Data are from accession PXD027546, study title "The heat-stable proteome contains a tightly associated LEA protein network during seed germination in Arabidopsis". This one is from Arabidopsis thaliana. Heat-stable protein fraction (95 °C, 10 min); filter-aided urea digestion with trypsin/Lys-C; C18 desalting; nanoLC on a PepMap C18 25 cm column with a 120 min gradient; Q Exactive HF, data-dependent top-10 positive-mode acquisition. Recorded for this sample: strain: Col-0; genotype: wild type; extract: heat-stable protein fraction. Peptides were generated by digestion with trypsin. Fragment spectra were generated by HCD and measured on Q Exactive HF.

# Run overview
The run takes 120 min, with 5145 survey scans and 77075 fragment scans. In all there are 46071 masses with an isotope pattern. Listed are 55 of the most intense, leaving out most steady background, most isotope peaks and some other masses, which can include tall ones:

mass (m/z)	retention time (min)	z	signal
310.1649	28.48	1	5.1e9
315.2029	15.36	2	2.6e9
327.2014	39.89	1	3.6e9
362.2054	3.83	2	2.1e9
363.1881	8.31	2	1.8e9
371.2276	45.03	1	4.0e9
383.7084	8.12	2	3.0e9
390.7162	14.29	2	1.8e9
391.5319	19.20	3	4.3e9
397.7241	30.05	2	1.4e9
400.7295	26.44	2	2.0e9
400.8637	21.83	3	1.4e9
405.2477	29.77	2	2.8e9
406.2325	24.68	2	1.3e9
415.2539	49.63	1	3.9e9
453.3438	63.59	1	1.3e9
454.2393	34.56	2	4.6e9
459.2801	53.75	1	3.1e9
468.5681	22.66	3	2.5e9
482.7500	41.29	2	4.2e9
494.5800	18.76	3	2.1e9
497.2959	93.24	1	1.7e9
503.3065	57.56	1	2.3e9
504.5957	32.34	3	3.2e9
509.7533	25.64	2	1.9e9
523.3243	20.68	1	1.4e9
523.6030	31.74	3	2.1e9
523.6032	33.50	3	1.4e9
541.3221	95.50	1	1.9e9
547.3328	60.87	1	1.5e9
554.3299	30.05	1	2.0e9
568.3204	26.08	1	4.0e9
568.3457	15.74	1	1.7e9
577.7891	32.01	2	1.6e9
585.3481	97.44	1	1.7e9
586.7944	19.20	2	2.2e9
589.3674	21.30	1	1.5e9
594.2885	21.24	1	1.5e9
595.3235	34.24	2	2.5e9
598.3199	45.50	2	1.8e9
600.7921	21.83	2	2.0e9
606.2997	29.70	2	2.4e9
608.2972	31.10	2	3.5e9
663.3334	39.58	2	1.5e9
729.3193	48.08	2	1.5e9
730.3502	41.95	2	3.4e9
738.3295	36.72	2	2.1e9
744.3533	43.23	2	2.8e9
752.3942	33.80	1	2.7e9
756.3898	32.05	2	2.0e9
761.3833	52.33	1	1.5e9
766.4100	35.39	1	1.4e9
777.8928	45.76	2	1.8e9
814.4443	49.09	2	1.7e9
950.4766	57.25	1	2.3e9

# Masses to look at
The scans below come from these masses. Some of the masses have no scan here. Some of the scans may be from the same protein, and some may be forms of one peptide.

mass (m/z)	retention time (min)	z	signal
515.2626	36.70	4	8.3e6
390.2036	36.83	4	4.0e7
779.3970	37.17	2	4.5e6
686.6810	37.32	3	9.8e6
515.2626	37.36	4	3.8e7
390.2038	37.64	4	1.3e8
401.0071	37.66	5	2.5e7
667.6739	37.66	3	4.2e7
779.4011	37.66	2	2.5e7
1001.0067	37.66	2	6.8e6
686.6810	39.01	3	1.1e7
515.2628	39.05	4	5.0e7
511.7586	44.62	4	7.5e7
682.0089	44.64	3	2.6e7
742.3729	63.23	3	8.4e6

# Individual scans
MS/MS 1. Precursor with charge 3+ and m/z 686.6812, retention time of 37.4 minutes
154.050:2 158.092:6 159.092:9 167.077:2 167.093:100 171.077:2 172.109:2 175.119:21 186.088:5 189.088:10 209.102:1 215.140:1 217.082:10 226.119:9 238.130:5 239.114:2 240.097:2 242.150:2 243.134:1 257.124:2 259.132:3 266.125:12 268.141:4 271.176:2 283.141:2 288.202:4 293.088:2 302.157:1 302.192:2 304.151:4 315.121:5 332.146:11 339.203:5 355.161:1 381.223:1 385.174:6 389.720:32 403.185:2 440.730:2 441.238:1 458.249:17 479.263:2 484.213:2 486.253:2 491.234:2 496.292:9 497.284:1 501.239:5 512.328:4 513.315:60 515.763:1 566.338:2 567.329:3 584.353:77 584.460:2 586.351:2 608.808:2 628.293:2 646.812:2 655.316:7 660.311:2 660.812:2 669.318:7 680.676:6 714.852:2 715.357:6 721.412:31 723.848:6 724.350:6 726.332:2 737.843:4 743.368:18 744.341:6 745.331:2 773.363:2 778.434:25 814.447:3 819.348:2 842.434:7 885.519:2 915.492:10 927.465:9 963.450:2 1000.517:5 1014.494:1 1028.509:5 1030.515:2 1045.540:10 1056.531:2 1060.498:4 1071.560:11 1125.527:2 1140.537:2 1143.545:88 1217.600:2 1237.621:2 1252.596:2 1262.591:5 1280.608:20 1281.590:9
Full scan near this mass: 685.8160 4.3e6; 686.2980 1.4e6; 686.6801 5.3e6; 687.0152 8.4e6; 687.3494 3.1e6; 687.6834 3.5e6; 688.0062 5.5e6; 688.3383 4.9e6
Proposed sequence: SEAGRIEVWDHH(cam)APQLR
Reliability: 85%
Other possibilities: SEAGRIEVWDH(cam)HAPQLR (confidence 5%)
The peaks do not settle the modification site.
Protein: 12S seed storage protein CRA1 (CRA1, P15455)
Annotation for the first candidate:
158.092: y1-NH3
159.092: Imm-W
175.119: y1
189.088: a2
215.140: int IE-CO
217.082: b2
226.119: int PQ
238.130: int H(cam)A-CO
242.150: int QL
243.134: int IE
266.125: int H(cam)A
271.176: y2-NH3
288.202: y2
304.151: int HH(cam)-CO
332.146: int HH(cam)
339.203: int PQL
389.720: y6++
403.185: int HH(cam)A
458.249: y7++
484.213: b5-NH3
491.234: int H(cam)APQ
496.292: y4-NH3
501.239: b5
513.315: y4
515.763: y8++
567.329: y5-NH3
584.353: y5
608.808: y9++
680.676: prec-H2O+++
737.843: b12++
743.368: b7
773.363: b13++
778.434: y6
814.447: a8
842.434: b8
915.492: y7
1000.517: a9
1028.509: b9
1030.515: y8
1125.527: b10-H2O
1143.545: b10
1262.591: b11-H2O
1280.608: b11

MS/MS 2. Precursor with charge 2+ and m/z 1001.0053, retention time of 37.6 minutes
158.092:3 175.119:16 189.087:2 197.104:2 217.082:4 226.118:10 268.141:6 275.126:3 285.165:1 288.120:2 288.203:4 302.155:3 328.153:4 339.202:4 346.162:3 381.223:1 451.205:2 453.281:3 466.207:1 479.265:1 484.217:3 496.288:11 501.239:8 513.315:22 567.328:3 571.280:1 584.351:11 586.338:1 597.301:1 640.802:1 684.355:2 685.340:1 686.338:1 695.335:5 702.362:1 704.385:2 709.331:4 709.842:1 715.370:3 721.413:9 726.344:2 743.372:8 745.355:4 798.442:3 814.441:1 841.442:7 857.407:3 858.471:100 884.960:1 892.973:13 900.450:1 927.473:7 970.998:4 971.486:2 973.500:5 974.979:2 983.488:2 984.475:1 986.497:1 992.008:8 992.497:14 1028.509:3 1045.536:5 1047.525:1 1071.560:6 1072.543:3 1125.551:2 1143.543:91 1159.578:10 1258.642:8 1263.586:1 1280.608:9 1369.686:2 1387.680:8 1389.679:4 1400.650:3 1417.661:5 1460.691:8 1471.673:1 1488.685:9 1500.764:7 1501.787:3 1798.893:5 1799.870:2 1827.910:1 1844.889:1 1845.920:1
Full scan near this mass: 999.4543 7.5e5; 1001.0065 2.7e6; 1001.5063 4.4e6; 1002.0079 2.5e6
Against scan 1, this peptide measures about 57.03 Da lighter. Shared peaks include that scan's b7, b9, b10, b11, y1, y2, y4 and y5. Shifted by that mass, divided by the ion's charge: that scan's b12++ to 709.331, y6 to 721.413, y7 to 858.471, y8 to 973.500.
Proposed sequence: SEAGRIEVWDHHAPQLR
Reliability: 99%
Other possibilities: none
Protein: 12S seed storage protein CRA1 (CRA1, P15455)
Annotation:
158.092: y1-NH3
175.119: y1
189.087: a2
217.082: b2
226.118: int PQ
275.126: int HH
285.165: int AGR
288.120: b3
288.203: y2
339.202: int PQL
346.162: int HHA
484.217: b5-NH3
496.288: y4-NH3
501.239: b5
513.315: y4
567.328: y5-NH3
571.280: y9-H2O++
584.351: y5
597.301: b6-NH3
640.802: b11++
685.340: y11-H2O++
704.385: y6-NH3
709.331: b12++
715.370: a7
721.413: y6
726.344: b7-NH3
743.372: b7
841.442: y7-NH3
857.407: b15++
858.471: y7
892.973: y15++
973.500: y8
992.008: prec-H2O++
992.497: prec-NH3++
1028.509: b9
1125.551: b10-H2O
1143.543: b10
1159.578: y9
1258.642: y10
1263.586: b11-NH3
1280.608: b11
1369.686: y11-H2O
1387.680: y11
1400.650: b12-NH3
1417.661: b12
1471.673: b13-NH3
1488.685: b13
1500.764: y12

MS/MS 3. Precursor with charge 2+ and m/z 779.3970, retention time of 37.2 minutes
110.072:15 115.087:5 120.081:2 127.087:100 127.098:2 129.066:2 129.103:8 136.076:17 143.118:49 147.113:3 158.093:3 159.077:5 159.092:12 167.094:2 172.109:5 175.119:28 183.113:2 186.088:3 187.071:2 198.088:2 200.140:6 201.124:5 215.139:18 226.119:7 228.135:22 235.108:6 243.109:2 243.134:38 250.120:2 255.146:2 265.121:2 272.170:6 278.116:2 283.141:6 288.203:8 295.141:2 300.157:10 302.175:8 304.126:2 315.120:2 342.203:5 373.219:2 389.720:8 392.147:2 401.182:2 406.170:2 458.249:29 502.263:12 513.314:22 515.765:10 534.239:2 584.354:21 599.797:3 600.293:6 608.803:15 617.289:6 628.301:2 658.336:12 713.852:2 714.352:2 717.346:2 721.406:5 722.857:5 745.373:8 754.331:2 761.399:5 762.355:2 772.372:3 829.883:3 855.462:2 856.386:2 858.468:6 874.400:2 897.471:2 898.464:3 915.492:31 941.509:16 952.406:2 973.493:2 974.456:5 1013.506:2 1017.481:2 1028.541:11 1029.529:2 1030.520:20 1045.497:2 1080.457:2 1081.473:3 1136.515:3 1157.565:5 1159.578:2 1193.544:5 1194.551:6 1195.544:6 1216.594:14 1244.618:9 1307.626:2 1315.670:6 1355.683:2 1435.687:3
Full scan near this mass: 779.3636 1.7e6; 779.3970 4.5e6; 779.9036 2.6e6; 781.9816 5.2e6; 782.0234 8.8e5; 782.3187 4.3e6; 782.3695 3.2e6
Proposed sequence: IEVWDHH(cam)APQLR
Reliability: 40%
Other possibilities: IEVWDH(cam)HAPQLR (confidence 35%)
The peaks do not settle the modification site.
Protein: 12S seed storage protein CRA1 (CRA1, P15455) (or a close relative), if the peptide is right
Annotation for the first candidate:
110.072: Imm-H
158.093: y1-NH3
159.092: Imm-W
175.119: y1
215.139: a2
226.119: int PQ
243.134: b2
288.203: y2
342.203: b3
389.720: y6++
401.182: int VWD
458.249: y7++
513.314: y4
515.765: y8++
584.354: y5
599.797: y9-H2O++
600.293: y9-NH3++
608.803: y9++
658.336: y10++
713.852: y11-H2O++
714.352: y11-NH3++
722.857: y11++
761.399: y6-NH3
762.355: b6-H2O
898.464: y7-NH3
915.492: y7
974.456: b7
1030.520: y8
1045.497: b8
1216.594: y9
1315.670: y10

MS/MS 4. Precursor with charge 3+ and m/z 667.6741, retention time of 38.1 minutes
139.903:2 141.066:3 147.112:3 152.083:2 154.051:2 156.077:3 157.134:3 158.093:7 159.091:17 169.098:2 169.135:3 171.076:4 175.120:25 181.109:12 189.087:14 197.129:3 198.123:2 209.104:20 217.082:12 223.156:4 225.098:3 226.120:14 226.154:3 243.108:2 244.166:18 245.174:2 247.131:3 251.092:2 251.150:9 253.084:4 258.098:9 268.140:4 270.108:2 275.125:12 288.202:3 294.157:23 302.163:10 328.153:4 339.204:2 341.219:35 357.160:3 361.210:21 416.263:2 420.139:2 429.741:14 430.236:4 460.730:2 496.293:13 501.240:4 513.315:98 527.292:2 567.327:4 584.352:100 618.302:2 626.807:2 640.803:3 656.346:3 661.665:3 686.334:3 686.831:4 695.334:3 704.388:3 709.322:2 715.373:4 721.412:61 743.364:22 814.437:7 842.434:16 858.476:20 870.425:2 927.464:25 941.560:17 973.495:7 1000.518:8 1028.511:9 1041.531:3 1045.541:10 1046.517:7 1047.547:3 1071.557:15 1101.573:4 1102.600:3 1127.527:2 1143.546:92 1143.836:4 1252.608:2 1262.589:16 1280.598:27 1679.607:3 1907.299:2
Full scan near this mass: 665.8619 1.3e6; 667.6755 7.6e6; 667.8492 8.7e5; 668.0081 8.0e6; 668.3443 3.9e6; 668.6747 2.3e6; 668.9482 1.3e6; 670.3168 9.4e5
The same neutral mass as scan 2, at another charge and at about the same time. The peaks in common include scan 2's b12++, y1, y2, y4, y5, y6, y7 and y8.
Proposed sequence: SEAGRIEVWDHHAPQLR
Reliability: 99%
Other possibilities: none
Protein: 12S seed storage protein CRA1 (CRA1, P15455)
Annotation:
158.093: y1-NH3
159.091: Imm-W
169.098: int AP
175.120: y1
181.109: int HA-CO
189.087: a2
198.123: int PQ-CO
209.104: int HA
217.082: b2
226.120: int PQ
247.131: int HH-CO
270.108: b3-H2O
275.125: int HH
288.202: y2
339.204: int PQL
361.210: y6++
416.263: y3
429.741: y7++
496.293: y4-NH3
501.240: b5
513.315: y4
567.327: y5-NH3
584.352: y5
640.803: b11++
661.665: prec-H2O+++
704.388: y6-NH3
709.322: b12++
715.373: a7
721.412: y6
743.364: b7
842.434: b8
858.476: y7
973.495: y8
1000.518: a9
1028.511: b9
1143.546: b10
1252.608: a11
1262.589: b11-H2O
1280.598: b11

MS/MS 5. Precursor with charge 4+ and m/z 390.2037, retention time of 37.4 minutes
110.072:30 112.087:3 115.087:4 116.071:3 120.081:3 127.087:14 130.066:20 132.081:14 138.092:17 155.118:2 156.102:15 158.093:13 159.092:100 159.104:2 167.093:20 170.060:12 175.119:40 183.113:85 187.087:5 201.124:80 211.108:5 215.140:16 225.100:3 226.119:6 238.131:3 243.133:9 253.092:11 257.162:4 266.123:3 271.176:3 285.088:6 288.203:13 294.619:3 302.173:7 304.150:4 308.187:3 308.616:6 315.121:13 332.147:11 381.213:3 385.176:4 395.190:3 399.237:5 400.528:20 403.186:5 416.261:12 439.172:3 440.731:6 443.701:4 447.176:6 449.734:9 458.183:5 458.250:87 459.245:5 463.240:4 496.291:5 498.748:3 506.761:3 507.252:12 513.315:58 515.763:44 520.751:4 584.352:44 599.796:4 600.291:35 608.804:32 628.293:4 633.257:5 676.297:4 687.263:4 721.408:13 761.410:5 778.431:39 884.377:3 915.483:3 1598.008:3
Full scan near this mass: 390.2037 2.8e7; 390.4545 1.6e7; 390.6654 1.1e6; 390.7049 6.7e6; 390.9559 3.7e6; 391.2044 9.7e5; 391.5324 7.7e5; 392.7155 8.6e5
Proposed sequence: IEVWDHH(cam)APQLR
Reliability: 50%
Other possibilities: IEVWDH(cam)HAPQLR (confidence 25%)
The peaks do not settle the modification site.
Protein: 12S seed storage protein CRA1 (CRA1, P15455) (or a close relative), if the peptide is right
Annotation for the first candidate:
110.072: Imm-H
112.087: Imm-R-NH3
158.093: y1-NH3
159.092: Imm-W
175.119: y1
215.140: a2
225.100: int DH-CO
226.119: int PQ
238.131: int H(cam)A-CO
243.133: b2
253.092: int DH
257.162: y4++
266.123: int H(cam)A
271.176: y2-NH3
288.203: y2
304.150: int HH(cam)-CO
332.147: int HH(cam)
399.237: y3-NH3
403.186: int HH(cam)A
416.261: y3
439.172: int WDH
447.176: int DHH(cam)
449.734: y7-NH3++
458.250: y7++
496.291: y4-NH3
506.761: y8-H2O++
507.252: y8-NH3++
513.315: y4
515.763: y8++
584.352: y5
599.796: y9-H2O++
600.291: y9-NH3++
608.804: y9++
633.257: int WDHH(cam)
761.410: y6-NH3
778.431: y6
915.483: y7

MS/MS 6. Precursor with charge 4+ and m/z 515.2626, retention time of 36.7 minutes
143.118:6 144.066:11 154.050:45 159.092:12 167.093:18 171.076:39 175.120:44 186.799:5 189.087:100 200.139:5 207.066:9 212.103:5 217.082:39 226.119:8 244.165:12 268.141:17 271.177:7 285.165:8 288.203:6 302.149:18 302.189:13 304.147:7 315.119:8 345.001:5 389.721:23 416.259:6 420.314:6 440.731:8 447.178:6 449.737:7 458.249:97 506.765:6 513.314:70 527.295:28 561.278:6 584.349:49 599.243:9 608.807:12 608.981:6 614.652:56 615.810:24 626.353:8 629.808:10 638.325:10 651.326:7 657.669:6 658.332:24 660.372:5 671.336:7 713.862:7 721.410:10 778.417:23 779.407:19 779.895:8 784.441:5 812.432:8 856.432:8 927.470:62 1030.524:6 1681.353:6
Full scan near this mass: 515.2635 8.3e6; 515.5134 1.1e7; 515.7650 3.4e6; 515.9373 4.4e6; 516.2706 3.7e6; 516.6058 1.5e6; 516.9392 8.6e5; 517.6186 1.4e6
The same neutral mass as scan 1, at another charge. Shared peaks include that scan's y2, y4, y5, y6, y6++, y7++, y8 and y9++.
Proposed sequence: SEAGRIEVWDHH(cam)APQLR
Reliability: 55%
Other possibilities: SEAGRIEVWDH(cam)HAPQLR (confidence 30%)
The peaks do not settle the modification site.
Protein: 12S seed storage protein CRA1 (CRA1, P15455)
Annotation for the first candidate:
159.092: Imm-W
175.120: y1
189.087: a2
217.082: b2
226.119: int PQ
271.177: y2-NH3
285.165: int AGR
288.203: y2
389.721: y6++
416.259: y3
449.737: y7-NH3++
458.249: y7++
506.765: y8-H2O++
513.314: y4
584.349: y5
608.807: y9++
614.652: y15+++
657.669: y16+++
658.332: y10++
713.862: y11-H2O++
778.417: y6
779.407: y12++
1030.524: y8

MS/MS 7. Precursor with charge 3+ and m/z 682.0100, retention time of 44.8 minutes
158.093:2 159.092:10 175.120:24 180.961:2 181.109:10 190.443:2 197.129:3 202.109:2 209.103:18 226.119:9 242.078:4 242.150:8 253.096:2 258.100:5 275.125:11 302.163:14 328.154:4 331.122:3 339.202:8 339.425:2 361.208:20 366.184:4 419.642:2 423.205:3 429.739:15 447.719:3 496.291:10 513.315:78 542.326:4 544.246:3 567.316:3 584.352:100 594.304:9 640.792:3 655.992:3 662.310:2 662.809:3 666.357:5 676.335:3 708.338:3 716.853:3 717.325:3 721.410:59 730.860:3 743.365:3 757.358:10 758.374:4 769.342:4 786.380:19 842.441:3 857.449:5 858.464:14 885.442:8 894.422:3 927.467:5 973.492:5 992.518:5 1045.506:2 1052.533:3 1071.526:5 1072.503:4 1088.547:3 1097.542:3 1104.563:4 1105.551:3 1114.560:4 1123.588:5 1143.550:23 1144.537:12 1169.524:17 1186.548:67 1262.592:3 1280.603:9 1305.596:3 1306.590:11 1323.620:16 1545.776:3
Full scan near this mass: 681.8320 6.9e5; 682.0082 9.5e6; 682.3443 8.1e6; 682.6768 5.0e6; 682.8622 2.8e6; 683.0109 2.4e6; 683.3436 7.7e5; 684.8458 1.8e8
Compared with scan 4, this peptide measures about 43.01 Da heavier. The peaks in common include that scan's y1, y4, y5, y6, y6++, y7, y7++ and y8. Shifted by that mass: that scan's b5 to 544.246, b7 to 786.380, b8 to 885.442, b9 to 1071.526, b10 to 1186.548.
Proposed sequence: (carb)-SEAGRIEVWDHHAPQLR
Reliability: 90%
Other possibilities: none
Protein: 12S seed storage protein CRA1 (CRA1, P15455)
Annotation:
158.093: y1-NH3
159.092: Imm-W
175.120: y1
181.109: int HA-CO
209.103: int HA
226.119: int PQ
242.078: b2-H2O
242.150: int QL
275.125: int HH
331.122: b3
339.202: int PQL
361.208: y6++
429.739: y7++
496.291: y4-NH3
513.315: y4
544.246: b5
584.352: y5
662.310: b11++
662.809: b11++ isotope
676.335: prec-NH3+++
721.410: y6
757.358: b13-H2O++
758.374: a7
769.342: b7-NH3
786.380: b7
857.449: y14++
858.464: y7
885.442: b8
973.492: y8
1071.526: b9
1169.524: b10-NH3
1186.548: b10
1305.596: b11-H2O
1306.590: b11-NH3
1323.620: b11

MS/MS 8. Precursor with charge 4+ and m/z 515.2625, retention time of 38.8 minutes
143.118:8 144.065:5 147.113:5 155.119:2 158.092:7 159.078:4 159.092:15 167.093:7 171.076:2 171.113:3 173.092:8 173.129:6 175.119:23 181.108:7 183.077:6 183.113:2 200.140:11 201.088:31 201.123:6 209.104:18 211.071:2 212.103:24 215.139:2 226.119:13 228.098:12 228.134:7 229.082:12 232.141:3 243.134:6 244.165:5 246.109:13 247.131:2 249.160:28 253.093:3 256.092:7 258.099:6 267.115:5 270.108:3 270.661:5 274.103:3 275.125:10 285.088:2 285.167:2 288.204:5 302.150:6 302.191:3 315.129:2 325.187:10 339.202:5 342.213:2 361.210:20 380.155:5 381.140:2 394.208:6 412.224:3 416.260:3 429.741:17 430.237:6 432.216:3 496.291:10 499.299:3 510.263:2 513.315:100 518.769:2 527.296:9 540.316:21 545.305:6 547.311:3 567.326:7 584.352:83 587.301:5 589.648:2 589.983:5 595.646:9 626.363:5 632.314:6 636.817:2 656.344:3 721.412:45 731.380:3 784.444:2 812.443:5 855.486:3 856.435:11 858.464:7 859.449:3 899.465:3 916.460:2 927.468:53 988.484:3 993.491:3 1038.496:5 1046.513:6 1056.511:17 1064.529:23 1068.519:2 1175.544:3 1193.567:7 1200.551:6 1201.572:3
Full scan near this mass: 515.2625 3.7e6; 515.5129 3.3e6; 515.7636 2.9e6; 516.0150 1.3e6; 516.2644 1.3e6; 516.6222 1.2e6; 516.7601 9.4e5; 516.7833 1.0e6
Same neutral mass as scan 1, at another charge. A modification may sit on another residue here, which would move the fragments between the two sites. Shared peaks include scan 1's y1, y2, y4 and y5.
Proposed sequence: (cam)-SEAGRIEVWDHHAPQLR
Reliability: 70%
Other possibilities: none
Protein: 12S seed storage protein CRA1 (CRA1, P15455), if the peptide is right
Annotation:
158.092: y1-NH3
159.092: Imm-W
173.092: int EA-CO
175.119: y1
181.108: int HA-CO
183.077: int EA-H2O
201.088: int EA
209.104: int HA
215.139: int IE-CO
226.119: int PQ
243.134: int IE
246.109: a2
247.131: int HH-CO
253.093: int DH
256.092: b2-H2O
274.103: b2
275.125: int HH
285.167: int AGR
288.204: y2
339.202: int PQL
361.210: y6++
416.260: y3
429.741: y7++
496.291: y4-NH3
513.315: y4
567.326: y5-NH3
584.352: y5
595.646: y15+++
721.412: y6
858.464: y7
899.465: b8
1068.519: b9-NH3
1200.551: b10

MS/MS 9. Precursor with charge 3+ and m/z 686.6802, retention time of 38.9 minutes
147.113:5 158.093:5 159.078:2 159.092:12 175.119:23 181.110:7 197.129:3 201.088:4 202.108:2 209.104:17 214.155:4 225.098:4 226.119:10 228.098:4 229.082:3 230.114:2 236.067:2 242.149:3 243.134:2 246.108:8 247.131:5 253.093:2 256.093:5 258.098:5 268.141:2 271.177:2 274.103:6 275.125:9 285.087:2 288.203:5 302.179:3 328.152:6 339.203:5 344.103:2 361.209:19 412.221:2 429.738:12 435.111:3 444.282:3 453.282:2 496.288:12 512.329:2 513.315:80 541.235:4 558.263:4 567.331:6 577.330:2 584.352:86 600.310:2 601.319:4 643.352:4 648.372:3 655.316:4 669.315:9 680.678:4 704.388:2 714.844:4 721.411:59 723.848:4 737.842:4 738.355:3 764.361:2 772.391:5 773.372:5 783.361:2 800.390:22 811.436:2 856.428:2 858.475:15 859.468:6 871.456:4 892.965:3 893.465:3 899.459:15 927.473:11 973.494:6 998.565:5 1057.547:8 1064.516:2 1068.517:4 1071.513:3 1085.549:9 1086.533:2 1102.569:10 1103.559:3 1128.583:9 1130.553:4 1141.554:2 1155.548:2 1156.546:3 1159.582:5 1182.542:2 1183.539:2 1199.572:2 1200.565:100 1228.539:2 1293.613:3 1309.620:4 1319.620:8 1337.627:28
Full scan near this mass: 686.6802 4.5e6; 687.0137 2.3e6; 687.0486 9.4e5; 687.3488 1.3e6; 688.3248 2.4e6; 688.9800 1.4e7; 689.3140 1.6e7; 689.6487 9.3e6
Same precursor as scan 1, but 2 min later. A modification may sit on another residue here, which would move the fragments between the two sites. The peaks in common include scan 1's b12++, y1, y2, y4 and y5.
Proposed sequence: (cam)-SEAGRIEVWDHHAPQLR
Reliability: 75%
Other possibilities: none
Protein: 12S seed storage protein CRA1 (CRA1, P15455), if the peptide is right
Annotation:
158.093: y1-NH3
159.092: Imm-W
175.119: y1
181.110: int HA-CO
201.088: int EA
209.104: int HA
214.155: int QL-CO
225.098: int DH-CO
226.119: int PQ
242.149: int QL
243.134: int IE
246.108: a2
247.131: int HH-CO
253.093: int DH
256.093: b2-H2O
271.177: y2-NH3
274.103: b2
275.125: int HH
288.203: y2
339.203: int PQL
361.209: y6++
429.738: y7++
496.288: y4-NH3
513.315: y4
541.235: b5-NH3
558.263: b5
584.352: y5
669.315: b11++
680.678: prec-H2O+++
704.388: y6-NH3
721.411: y6
737.842: b12++
764.361: b13-H2O++
772.391: a7
783.361: b7-NH3
800.390: b7
858.475: y7
892.965: y15++
893.465: y15++ isotope
899.459: b8
973.494: y8
1068.517: b9-NH3
1159.582: y9
1183.539: b10-NH3
1200.565: b10
1319.620: b11-H2O
1337.627: b11

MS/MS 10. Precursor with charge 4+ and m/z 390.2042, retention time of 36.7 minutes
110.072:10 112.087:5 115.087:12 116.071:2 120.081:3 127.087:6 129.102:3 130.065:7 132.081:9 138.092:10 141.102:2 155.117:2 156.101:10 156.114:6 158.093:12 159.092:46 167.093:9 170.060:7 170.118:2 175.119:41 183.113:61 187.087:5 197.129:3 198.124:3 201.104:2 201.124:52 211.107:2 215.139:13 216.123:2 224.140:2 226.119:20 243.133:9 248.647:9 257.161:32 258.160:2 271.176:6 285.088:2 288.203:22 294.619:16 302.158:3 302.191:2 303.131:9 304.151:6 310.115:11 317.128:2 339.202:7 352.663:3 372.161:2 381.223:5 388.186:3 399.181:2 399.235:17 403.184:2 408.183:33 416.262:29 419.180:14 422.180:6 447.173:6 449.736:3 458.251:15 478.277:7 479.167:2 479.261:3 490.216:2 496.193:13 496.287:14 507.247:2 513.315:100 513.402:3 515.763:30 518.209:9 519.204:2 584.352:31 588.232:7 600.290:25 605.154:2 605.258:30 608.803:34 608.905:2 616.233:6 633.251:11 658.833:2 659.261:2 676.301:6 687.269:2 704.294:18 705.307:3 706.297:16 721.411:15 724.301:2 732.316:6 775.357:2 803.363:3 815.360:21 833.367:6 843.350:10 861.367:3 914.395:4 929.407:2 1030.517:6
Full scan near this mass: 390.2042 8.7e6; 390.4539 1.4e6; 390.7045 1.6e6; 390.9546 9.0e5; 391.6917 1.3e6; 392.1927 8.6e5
Compared with scan 1, the neutral mass is about 500.23 Da lighter. Shared peaks include scan 1's y1, y2, y4, y5, y7++, y8, y8++ and y9++. Moved by the same mass: scan 1's b7 to 243.133 (b2 here).
Proposed sequence: IEVWDH(cam)HAPQLR
Reliability: 70%
Other possibilities: none
Protein: 12S seed storage protein CRA1 (CRA1, P15455) (or a close relative), if the peptide is right
Annotation:
110.072: Imm-H
112.087: Imm-R-NH3
158.093: y1-NH3
159.092: Imm-W
175.119: y1
198.124: int PQ-CO
215.139: a2
226.119: int PQ
243.133: b2
248.647: y4-NH3++
257.161: y4++
271.176: y2-NH3
288.203: y2
310.115: int DH(cam)
339.202: int PQL
399.235: y3-NH3
403.184: int H(cam)HA
416.262: y3
447.173: int DH(cam)H
449.736: y7-NH3++
458.251: y7++
496.193: int WDH(cam)
496.287: y4-NH3
507.247: y8-NH3++
513.315: y4
515.763: y8++
518.209: int DH(cam)HA
584.352: y5
600.290: y9-NH3++
608.803: y9++
633.251: int WDH(cam)H
721.411: y6
1030.517: y8

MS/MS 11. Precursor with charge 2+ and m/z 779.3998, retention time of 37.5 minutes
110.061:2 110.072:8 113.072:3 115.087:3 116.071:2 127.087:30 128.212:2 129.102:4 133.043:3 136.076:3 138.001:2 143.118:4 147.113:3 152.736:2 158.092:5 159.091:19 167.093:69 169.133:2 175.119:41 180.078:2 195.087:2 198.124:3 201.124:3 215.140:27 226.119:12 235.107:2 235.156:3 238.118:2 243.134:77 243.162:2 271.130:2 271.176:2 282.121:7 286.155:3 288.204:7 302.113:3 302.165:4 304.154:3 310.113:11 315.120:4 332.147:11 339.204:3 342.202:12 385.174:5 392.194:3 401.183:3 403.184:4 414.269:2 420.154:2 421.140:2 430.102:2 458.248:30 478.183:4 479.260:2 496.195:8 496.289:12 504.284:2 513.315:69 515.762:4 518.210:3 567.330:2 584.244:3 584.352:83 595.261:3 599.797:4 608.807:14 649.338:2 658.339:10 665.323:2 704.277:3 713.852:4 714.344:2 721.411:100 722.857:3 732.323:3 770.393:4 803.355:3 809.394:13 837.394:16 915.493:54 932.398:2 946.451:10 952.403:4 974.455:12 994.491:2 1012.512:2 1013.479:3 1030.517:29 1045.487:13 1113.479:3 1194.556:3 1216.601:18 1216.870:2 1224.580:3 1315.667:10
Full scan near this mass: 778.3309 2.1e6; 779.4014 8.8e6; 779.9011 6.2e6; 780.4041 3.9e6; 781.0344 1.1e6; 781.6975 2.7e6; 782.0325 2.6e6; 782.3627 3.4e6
Compared with scan 1, the neutral mass is about 500.24 Da lighter. Shared peaks include that scan's y2, y4, y5, y7, y7++, y8, y8++ and y9++. Moved by the same mass: scan 1's b7 to 243.134 (b2 here), b8 to 342.202 (b3 here).
Proposed sequence: IEVWDH(cam)HAPQLR
Reliability: 75%
Other possibilities: none
Protein: 12S seed storage protein CRA1 (CRA1, P15455) (or a close relative), if the peptide is right
Annotation:
110.072: Imm-H
158.092: y1-NH3
159.091: Imm-W
175.119: y1
198.124: int PQ-CO
215.140: a2
226.119: int PQ
243.134: b2
271.176: y2-NH3
282.121: int DH(cam)-CO
286.155: int VW
288.204: y2
302.113: int WD
304.154: int H(cam)H-CO
310.113: int DH(cam)
332.147: int H(cam)H
339.204: int PQL
342.202: b3
401.183: int VWD
403.184: int H(cam)HA
458.248: y7++
496.195: int WDH(cam)
496.289: y4-NH3
513.315: y4
515.762: y8++
518.210: int DH(cam)HA
567.330: y5-NH3
584.352: y5
595.261: int VWDH(cam)
599.797: y9-H2O++
608.807: y9++
649.338: y10-H2O++
658.339: y10++
713.852: y11-H2O++
714.344: y11-NH3++
721.411: y6
722.857: y11++
770.393: prec-H2O++
809.394: a6
837.394: b6
915.493: y7
946.451: a7
974.455: b7
1012.512: y8-H2O
1030.517: y8
1045.487: b8
1216.601: y9
1315.667: y10

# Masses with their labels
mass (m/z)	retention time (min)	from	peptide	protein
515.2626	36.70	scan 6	SEAGRIEVWDHH(cam)APQLR (site uncertain)	CRA1
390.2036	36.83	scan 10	IEVWDH(cam)HAPQLR (uncertain)	CRA1 (or a close relative), if the peptide is right
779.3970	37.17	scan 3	IEVWDHH(cam)APQLR (only a guess)	CRA1 (or a close relative), if the peptide is right
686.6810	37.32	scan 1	SEAGRIEVWDHH(cam)APQLR (site uncertain)	CRA1
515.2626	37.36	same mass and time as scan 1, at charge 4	SEAGRIEVWDHH(cam)APQLR (site uncertain)	CRA1
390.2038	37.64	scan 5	IEVWDHH(cam)APQLR (only a guess)	CRA1 (or a close relative), if the peptide is right
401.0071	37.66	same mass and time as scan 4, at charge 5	SEAGRIEVWDHHAPQLR	CRA1
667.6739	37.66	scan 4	SEAGRIEVWDHHAPQLR	CRA1
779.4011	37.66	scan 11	IEVWDH(cam)HAPQLR (uncertain)	CRA1 (or a close relative), if the peptide is right
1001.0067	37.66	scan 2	SEAGRIEVWDHHAPQLR	CRA1
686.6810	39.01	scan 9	(cam)-SEAGRIEVWDHHAPQLR (uncertain)	CRA1, if the peptide is right
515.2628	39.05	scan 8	(cam)-SEAGRIEVWDHHAPQLR (uncertain)	CRA1, if the peptide is right
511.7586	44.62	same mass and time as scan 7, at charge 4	(carb)-SEAGRIEVWDHHAPQLR	CRA1
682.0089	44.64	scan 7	(carb)-SEAGRIEVWDHHAPQLR	CRA1
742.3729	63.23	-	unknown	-